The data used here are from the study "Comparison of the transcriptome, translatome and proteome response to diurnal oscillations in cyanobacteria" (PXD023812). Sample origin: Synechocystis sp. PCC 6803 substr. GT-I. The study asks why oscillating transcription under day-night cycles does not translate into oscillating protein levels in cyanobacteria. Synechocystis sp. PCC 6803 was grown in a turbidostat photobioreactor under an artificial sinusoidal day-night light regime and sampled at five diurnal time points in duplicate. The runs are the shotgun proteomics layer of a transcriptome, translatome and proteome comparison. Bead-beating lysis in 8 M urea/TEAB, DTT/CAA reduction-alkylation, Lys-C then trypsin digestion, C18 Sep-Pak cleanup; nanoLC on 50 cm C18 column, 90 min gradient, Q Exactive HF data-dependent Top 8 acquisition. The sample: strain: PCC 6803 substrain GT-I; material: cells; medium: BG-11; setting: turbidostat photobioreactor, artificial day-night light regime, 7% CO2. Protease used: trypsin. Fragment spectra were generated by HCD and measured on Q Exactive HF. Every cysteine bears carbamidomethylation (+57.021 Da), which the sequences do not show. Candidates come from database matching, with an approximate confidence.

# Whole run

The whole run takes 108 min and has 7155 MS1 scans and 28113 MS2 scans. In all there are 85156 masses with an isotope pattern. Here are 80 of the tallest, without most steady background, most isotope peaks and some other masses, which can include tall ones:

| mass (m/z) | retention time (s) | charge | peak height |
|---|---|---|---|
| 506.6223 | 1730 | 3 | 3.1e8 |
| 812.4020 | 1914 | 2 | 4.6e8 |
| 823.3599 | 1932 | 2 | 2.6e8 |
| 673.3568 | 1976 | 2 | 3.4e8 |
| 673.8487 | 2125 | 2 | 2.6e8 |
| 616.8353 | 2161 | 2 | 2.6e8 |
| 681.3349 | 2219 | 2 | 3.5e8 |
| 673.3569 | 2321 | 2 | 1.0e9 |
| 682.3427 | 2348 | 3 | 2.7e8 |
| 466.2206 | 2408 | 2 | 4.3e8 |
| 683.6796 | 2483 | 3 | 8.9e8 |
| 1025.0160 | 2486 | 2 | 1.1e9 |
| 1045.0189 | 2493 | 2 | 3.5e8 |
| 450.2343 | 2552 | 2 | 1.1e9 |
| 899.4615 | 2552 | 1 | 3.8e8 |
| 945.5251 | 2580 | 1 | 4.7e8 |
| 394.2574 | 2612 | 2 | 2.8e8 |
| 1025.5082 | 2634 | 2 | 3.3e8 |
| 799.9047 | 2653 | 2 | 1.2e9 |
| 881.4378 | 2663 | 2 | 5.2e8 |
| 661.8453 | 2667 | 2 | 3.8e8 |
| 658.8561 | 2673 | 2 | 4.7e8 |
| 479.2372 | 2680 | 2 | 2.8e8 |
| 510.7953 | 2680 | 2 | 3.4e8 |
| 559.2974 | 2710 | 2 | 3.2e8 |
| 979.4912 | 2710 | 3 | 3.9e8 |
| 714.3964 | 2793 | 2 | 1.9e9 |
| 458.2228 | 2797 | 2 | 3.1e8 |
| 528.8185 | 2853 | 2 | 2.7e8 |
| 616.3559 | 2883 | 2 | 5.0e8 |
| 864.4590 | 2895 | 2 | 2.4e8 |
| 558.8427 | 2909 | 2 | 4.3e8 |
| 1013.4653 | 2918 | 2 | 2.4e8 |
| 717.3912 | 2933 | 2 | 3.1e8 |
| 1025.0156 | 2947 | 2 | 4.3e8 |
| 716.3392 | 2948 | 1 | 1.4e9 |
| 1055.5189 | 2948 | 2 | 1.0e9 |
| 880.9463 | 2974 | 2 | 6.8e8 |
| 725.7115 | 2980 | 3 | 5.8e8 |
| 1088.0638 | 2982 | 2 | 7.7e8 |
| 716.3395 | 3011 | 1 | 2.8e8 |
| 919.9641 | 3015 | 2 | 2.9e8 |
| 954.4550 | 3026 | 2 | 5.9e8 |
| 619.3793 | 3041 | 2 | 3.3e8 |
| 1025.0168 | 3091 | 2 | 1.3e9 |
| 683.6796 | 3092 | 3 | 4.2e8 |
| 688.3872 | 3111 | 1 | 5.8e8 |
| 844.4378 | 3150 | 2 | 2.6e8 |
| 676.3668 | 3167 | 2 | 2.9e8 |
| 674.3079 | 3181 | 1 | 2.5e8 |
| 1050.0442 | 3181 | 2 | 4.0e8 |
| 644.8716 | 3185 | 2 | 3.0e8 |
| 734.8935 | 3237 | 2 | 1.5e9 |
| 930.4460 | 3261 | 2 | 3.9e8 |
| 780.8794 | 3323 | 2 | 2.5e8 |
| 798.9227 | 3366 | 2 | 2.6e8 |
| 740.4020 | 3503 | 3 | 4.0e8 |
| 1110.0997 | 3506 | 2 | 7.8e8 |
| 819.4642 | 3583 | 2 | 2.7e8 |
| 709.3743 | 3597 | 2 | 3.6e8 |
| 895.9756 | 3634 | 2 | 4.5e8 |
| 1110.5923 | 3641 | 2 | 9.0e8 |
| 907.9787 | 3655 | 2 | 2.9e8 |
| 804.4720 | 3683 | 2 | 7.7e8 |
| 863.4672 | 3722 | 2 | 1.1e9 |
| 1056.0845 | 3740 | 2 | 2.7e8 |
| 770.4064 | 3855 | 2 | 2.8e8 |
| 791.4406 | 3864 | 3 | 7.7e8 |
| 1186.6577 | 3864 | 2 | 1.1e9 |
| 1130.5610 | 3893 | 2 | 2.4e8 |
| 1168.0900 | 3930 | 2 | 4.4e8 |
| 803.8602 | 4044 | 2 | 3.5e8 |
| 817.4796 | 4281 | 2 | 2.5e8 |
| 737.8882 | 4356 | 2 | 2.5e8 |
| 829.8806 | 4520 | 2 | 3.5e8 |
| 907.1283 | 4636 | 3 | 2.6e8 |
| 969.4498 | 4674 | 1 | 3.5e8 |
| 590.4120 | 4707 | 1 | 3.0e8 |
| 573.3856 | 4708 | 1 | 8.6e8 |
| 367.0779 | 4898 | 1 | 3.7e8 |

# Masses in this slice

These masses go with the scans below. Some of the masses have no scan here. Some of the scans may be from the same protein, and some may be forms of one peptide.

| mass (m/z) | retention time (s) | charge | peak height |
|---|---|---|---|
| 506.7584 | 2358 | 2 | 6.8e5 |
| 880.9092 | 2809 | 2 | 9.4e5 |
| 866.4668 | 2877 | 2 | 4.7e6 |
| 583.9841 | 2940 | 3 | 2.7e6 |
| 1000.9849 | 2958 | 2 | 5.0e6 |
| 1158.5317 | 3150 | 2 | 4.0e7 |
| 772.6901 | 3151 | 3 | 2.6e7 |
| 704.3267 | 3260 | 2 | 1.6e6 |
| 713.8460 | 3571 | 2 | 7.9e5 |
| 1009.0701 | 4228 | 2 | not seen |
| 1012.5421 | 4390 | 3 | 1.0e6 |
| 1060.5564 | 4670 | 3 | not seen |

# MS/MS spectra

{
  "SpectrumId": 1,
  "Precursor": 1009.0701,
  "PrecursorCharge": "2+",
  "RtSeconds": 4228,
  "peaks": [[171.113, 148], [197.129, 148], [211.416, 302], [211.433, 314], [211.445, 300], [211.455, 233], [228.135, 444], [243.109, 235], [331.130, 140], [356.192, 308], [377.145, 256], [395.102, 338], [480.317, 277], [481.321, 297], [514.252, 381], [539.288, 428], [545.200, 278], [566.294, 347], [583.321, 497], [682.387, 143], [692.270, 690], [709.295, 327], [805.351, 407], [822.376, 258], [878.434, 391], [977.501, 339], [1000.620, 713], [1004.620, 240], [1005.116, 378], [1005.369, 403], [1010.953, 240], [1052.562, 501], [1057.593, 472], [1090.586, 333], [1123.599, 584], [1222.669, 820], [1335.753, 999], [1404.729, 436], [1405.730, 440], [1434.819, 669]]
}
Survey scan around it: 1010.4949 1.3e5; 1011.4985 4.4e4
Top candidate: VQQNLVIVASQVYESLVK
Estimated confidence: strong
Source protein: RuBisCO accumulation factor 1 (raf1, Q55875)
Fragment annotation: 228.135 b2, 356.192 b3, 566.294 b5-NH3, 583.321 b5, 682.387 b6, 1052.562 y9, 1123.599 y10, 1222.669 y11, 1335.753 y12, 1434.819 y13
Likely interfering peptide: AVVDEVWQLVNQQFVDK, 2+, precursor 1009.02. Ions: 171.113 b2, 514.252 b5, 878.434 y7, 977.501 y8, 1090.586 y9, 1404.729 y11

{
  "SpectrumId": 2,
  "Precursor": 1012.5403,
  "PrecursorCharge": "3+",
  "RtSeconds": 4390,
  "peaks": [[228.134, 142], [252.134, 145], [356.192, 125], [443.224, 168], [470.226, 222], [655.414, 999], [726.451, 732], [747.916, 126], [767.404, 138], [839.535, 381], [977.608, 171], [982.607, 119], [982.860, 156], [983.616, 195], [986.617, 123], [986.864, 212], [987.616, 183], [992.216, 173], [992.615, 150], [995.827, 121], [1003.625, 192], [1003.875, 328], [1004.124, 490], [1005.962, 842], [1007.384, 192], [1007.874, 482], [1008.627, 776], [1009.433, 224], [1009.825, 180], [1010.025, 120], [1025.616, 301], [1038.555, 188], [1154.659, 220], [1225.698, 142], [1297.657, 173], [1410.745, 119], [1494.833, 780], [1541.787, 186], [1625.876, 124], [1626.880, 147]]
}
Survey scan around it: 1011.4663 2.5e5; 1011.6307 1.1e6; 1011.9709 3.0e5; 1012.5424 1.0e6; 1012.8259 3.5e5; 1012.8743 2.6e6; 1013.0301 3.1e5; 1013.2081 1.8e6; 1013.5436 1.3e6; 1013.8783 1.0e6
Top candidate: NIQSPVGATGLMQIMPATAEWIAPQIGLK
Estimated confidence: very strong
Source protein: Soluble lytic transglycosylase (slt, Q55476)
Fragment annotation: 228.134 b2, 356.192 b3, 443.224 b4, 470.226 int(PATAE), 655.414 y6, 726.451 y7, 747.916 y14^2, 767.404 b8, 839.535 y8, 1025.616 y9, 1038.555 b11, 1154.659 y10, 1225.698 y11, 1297.657 b13, 1410.745 b14, 1494.833 y14, 1541.787 b15, 1625.876 y15, 1626.880 y15+i

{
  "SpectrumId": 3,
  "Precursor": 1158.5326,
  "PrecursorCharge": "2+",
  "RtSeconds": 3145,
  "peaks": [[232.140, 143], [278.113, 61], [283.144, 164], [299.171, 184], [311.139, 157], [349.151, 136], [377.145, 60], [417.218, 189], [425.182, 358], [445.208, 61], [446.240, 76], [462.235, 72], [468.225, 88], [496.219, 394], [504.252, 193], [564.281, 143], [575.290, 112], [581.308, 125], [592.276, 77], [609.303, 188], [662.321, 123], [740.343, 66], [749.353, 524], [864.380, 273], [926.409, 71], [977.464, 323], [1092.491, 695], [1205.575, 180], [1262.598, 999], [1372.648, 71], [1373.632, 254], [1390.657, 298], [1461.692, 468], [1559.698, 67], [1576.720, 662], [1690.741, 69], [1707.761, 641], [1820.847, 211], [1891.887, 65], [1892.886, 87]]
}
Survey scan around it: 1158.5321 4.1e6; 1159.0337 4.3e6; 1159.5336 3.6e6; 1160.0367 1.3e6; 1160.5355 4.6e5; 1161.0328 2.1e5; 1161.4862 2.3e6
Top candidate: FYNALMDAQGIDLDSSASGQGR
Estimated confidence: very strong
Source protein: Sll0822 protein (sll0822, Q55432)
Fragment annotation: 232.140 y2, 278.113 int(YN), 283.144 a2, 299.171 int(NAL), 311.139 b2, 349.151 int(YNA), 417.218 y4, 425.182 b3, 462.235 int(YNAL), 468.225 a4, 496.219 b4, 504.252 y5, 575.290 y6, 581.308 a5, 592.276 b5-NH3, 609.303 b5, 662.321 y7, 740.343 b6, 749.353 y8, 864.380 y9, 926.409 b8, 977.464 y10, 1092.491 y11, 1205.575 y12, 1262.598 y13, 1372.648 y14-H2O, 1373.632 y14-NH3, 1390.657 y14, 1461.692 y15, 1559.698 y16-NH3, 1576.720 y16, 1690.741 y17-NH3, 1707.761 y17, 1820.847 y18, 1891.887 y19, 1892.886 y19+i

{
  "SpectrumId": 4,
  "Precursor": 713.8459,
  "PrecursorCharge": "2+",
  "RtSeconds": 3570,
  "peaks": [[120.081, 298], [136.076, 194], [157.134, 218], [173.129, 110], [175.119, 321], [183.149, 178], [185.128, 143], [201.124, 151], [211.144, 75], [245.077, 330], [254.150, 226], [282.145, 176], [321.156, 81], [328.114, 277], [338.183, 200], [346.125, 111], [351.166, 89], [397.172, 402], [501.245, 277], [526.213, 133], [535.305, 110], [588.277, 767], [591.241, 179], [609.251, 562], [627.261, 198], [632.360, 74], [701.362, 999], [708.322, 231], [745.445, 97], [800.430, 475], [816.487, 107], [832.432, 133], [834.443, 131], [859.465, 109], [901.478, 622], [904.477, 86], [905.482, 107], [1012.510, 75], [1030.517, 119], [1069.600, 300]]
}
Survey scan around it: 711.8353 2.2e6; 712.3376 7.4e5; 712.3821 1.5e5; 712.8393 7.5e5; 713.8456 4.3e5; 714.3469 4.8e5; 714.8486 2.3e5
Top candidate: [-17.0265]-QGIDETVLSYYR
Estimated confidence: very strong
Source protein: RuBisCO accumulation factor 1 (raf1, Q55875)
Fragment annotation: 136.076 imm(Y), 173.129 int(TV-CO), 175.119 y1, 201.124 int(TV), 245.077 int(DE), 254.150 a3, 282.145 b3, 321.156 y2-NH3, 328.114 int(DET-H2O), 338.183 y2, 346.125 int(DET), 397.172 b4, 501.245 y3, 526.213 b5, 588.277 y4, 609.251 b6-H2O, 627.261 b6, 701.362 y5, 708.322 b7-H2O, 800.430 y6, 901.478 y7, 1012.510 y8-H2O, 1030.517 y8

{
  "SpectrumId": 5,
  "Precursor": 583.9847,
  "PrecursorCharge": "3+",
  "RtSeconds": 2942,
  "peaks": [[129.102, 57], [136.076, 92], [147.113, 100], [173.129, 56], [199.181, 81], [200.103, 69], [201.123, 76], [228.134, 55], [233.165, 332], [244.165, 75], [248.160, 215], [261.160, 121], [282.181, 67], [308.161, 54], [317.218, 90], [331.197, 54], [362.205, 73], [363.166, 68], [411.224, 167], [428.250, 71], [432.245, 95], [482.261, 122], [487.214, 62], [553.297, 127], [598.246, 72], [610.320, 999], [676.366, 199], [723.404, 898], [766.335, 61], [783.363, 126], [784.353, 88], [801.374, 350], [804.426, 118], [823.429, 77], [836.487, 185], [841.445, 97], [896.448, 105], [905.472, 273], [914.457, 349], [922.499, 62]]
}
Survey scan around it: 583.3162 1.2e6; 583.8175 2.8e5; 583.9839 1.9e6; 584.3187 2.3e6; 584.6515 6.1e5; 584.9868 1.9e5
Top candidate: ISVQSN[+0.9840]GNLLIGAAYTK
Estimated confidence: moderate
Close rivals: ISVQSNGN[+0.9840]LLIGAAYTK (very weak)
Positional isomers that this scan does not fully resolve.
Source protein: Sll0822 protein (sll0822, Q55432)
Fragment annotation for the leading candidate: 129.102 y1-H2O, 136.076 imm(Y), 147.113 y1, 173.129 a2, 200.103 int(GAA), 201.123 b2, 228.134 int(VQ), 248.160 y2, 282.181 b3-H2O, 362.205 y7^2, 363.166 int(GAAY), 411.224 y3, 428.250 b4, 482.261 y4, 553.297 y5, 610.320 y6, 723.404 y7, 783.363 b8-H2O, 784.353 b8-NH3, 801.374 b8, 836.487 y8, 896.448 b9-H2O, 914.457 b9

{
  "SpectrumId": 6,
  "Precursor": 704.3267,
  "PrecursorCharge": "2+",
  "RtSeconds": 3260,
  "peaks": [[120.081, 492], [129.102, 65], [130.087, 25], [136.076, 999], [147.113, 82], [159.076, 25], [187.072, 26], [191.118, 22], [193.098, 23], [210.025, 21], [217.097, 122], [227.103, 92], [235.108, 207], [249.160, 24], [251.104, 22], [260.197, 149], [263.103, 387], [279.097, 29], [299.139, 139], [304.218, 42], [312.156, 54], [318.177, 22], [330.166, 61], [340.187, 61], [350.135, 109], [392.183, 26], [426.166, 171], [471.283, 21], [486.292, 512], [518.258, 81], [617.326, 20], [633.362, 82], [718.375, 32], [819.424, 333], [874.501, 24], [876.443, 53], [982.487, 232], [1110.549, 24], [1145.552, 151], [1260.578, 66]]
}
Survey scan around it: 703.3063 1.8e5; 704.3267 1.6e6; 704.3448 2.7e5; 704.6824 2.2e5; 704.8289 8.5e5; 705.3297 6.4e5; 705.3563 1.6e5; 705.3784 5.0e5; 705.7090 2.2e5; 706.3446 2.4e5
Top candidate: FDYYDAFPEIK
Estimated confidence: very strong
Source protein: Slr1066 protein (slr1066, P72902)
Fragment annotation: 120.081 imm(F), 129.102 y1-H2O, 130.087 y1-NH3, 136.076 imm(Y), 147.113 y1, 227.103 int(PE), 235.108 a2, 251.104 int(DY-CO), 260.197 y2, 263.103 b2, 279.097 int(DY), 340.187 int(PEI), 426.166 b3, 486.292 y4, 633.362 y5, 819.424 y7, 982.487 y8, 1145.552 y9, 1260.578 y10
Likely interfering peptide: GEYLSGSQLDALSATVAEGNK, 3+, precursor 704.01. Ions: 187.072 b2, 318.177 y3, 350.135 b3, 518.258 y5, 617.326 y6, 718.375 y7, 876.443 y9

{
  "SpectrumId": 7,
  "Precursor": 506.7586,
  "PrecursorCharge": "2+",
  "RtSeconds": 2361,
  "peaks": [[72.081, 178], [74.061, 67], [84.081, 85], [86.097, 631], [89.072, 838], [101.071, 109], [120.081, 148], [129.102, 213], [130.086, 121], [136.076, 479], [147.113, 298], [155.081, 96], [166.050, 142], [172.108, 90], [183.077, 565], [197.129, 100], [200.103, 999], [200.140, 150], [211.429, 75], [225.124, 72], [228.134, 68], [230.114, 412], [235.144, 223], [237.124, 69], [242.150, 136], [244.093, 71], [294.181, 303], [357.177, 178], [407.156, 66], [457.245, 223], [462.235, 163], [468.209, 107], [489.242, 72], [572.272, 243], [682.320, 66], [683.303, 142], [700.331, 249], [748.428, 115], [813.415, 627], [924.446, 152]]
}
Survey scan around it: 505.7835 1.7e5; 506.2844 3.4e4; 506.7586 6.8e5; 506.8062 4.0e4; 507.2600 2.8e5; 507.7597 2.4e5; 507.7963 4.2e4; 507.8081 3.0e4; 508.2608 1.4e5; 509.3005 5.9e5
Top candidate: AQLQDYFK
Estimated confidence: very strong
Source protein: Soluble lytic transglycosylase (slt, Q55476)
Fragment annotation: 84.081 imm(K-NH3), 86.097 imm(L/I), 101.071 imm(Q), 120.081 imm(F), 129.102 y1-H2O, 130.086 y1-NH3, 136.076 imm(Y), 147.113 y1, 172.108 a2, 183.077 b2-NH3, 200.103 b2, 242.150 int(QL), 244.093 int(QD), 294.181 y2, 357.177 int(LQD), 407.156 int(QDY), 457.245 y3, 462.235 y7-H2O^2, 572.272 y4, 682.320 y5-H2O, 683.303 y5-NH3, 700.331 y5, 813.415 y6, 924.446 y7-NH3

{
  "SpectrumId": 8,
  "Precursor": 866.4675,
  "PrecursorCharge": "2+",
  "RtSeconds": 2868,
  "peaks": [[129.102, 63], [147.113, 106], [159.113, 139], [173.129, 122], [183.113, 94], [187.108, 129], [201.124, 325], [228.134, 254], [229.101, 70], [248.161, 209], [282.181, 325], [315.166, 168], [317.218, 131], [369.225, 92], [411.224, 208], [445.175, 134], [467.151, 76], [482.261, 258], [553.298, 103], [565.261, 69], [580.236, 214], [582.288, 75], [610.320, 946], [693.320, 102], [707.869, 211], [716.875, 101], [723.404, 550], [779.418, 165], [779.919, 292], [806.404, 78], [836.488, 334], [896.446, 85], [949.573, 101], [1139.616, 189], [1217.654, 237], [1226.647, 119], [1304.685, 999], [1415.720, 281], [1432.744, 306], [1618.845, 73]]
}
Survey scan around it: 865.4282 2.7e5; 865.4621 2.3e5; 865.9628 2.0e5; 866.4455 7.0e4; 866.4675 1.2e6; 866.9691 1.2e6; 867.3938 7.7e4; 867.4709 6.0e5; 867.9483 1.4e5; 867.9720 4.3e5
Top candidate: ISVQSNGN[-17.0265]LLIGAAYTK
Estimated confidence: very weak
Close rivals: ISVQSN[-17.0265]GNLLIGAAYTK (very weak)
Positional isomers that this scan does not fully resolve.
Source protein: Sll0822 protein (sll0822, Q55432), if the peptide is right
Fragment annotation for the leading candidate: 129.102 y1-H2O, 147.113 y1, 159.113 int(SV-CO), 173.129 a2, 183.113 b2-H2O, 187.108 int(SV), 201.124 b2, 228.134 int(VQ), 248.161 y2, 282.181 b3-H2O, 315.166 int(SVQ), 411.224 y3, 482.261 y4, 553.298 y5, 610.320 y6, 707.869 y14-H2O^2, 716.875 y14^2, 723.404 y7, 836.488 y8, 896.446 b9, 949.573 y9, 1217.654 y12, 1304.685 y13, 1415.720 y14-NH3, 1432.744 y14, 1618.845 y16

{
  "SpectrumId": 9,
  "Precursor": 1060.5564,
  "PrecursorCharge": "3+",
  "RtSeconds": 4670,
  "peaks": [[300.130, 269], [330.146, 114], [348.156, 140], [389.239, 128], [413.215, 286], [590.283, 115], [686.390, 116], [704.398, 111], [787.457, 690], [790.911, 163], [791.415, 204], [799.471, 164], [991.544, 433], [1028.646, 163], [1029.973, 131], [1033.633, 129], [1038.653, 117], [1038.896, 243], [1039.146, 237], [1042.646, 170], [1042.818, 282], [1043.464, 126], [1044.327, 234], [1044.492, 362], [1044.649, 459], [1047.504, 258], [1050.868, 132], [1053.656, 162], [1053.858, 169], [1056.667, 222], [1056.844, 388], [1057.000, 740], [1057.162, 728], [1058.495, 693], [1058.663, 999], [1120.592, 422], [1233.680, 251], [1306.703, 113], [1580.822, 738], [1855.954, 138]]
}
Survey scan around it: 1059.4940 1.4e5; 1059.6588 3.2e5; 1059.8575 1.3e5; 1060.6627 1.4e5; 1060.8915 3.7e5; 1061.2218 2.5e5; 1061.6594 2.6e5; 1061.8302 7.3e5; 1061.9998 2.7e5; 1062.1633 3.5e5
Top candidate: NANLPTLLSEATVGAFPSYIEGFPTSILEK
Estimated confidence: strong
Source protein: Slr1066 protein (slr1066, P72902)
Fragment annotation: 300.130 b3, 330.146 int(PSY-H2O), 348.156 int(PSY), 389.239 y3, 413.215 b4, 590.283 int(PSYIE), 787.457 y7, 790.911 y14^2, 791.415 y14^2+i, 991.544 y9, 1120.592 y10, 1233.680 y11, 1306.703 b13-H2O, 1580.822 y14, 1855.954 y17

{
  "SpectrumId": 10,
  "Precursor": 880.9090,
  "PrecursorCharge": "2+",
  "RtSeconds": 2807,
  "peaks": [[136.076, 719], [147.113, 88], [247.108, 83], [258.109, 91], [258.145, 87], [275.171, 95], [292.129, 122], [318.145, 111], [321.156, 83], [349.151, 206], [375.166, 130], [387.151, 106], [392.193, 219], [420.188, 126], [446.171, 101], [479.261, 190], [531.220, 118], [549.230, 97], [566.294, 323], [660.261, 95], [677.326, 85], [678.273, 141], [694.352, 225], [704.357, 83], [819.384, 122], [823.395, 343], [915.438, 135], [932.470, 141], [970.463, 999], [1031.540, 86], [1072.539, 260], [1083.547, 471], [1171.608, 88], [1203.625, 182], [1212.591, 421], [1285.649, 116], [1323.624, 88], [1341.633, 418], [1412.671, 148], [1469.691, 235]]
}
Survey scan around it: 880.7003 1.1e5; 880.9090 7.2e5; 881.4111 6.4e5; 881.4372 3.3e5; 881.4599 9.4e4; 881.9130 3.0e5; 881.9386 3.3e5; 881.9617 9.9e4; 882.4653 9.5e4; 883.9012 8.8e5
Top candidate: AGYGAEEIFEQSGFQK
Estimated confidence: very strong
Source protein: RuBisCO accumulation factor 1 (raf1, Q55875)
Fragment annotation: 136.076 imm(Y), 147.113 y1, 258.109 int(EQ), 258.145 y2-NH3, 275.171 y2, 292.129 b3, 321.156 a4, 349.151 b4, 387.151 int(GAEE), 392.193 a5, 420.188 b5, 479.261 y4, 531.220 b6-H2O, 549.230 b6, 566.294 y5, 660.261 b7-H2O, 677.326 y6-NH3, 678.273 b7, 694.352 y6, 823.395 y7, 970.463 y8, 1083.547 y9, 1212.591 y10, 1323.624 y11-H2O, 1341.633 y11, 1412.671 y12, 1469.691 y13

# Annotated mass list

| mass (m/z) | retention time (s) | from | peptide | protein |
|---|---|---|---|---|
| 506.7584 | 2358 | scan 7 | AQLQDYFK | slt |
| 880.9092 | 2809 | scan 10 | AGYGAEEIFEQSGFQK | raf1 |
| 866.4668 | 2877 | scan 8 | ISVQSNGN[-17.0265]LLIGAAYTK (only a guess) | Sll0822 protein (Q55432), if the peptide is right |
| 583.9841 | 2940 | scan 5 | ISVQSN[+0.9840]GNLLIGAAYTK (site uncertain) | Sll0822 protein (Q55432) |
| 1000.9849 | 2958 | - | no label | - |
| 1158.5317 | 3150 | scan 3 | FYNALMDAQGIDLDSSASGQGR | Sll0822 protein (Q55432) |
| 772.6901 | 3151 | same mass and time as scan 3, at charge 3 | FYNALMDAQGIDLDSSASGQGR | Sll0822 protein (Q55432) |
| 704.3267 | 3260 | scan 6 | FDYYDAFPEIK | Slr1066 protein (P72902) |
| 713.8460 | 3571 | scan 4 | [-17.0265]-QGIDETVLSYYR | raf1 |
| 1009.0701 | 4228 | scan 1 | VQQNLVIVASQVYESLVK | raf1 |
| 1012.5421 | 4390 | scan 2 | NIQSPVGATGLMQIMPATAEWIAPQIGLK | slt |
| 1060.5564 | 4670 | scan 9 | NANLPTLLSEATVGAFPSYIEGFPTSILEK | Slr1066 protein (P72902) |

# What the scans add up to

- Scans 1, 4 and 10: 3 peptides of RuBisCO accumulation factor 1 (raf1, Q55875). These scans cover residues 43-88 of its 358 residues.
- Scans 2 and 7: 2 peptides of Soluble lytic transglycosylase (slt, Q55476). These scans cover residues 15-22 and 720-748 of its 847 residues.
- Scans 3 and 5: 2 peptides of Sll0822 protein (sll0822, Q55432). These scans cover residues 52-73 and 82-98 of its 129 residues. Scan 8 may belong here too.
- Scans 6 and 9: 2 peptides of Slr1066 protein (slr1066, P72902). These scans cover residues 43-53 and 287-316 of its 401 residues.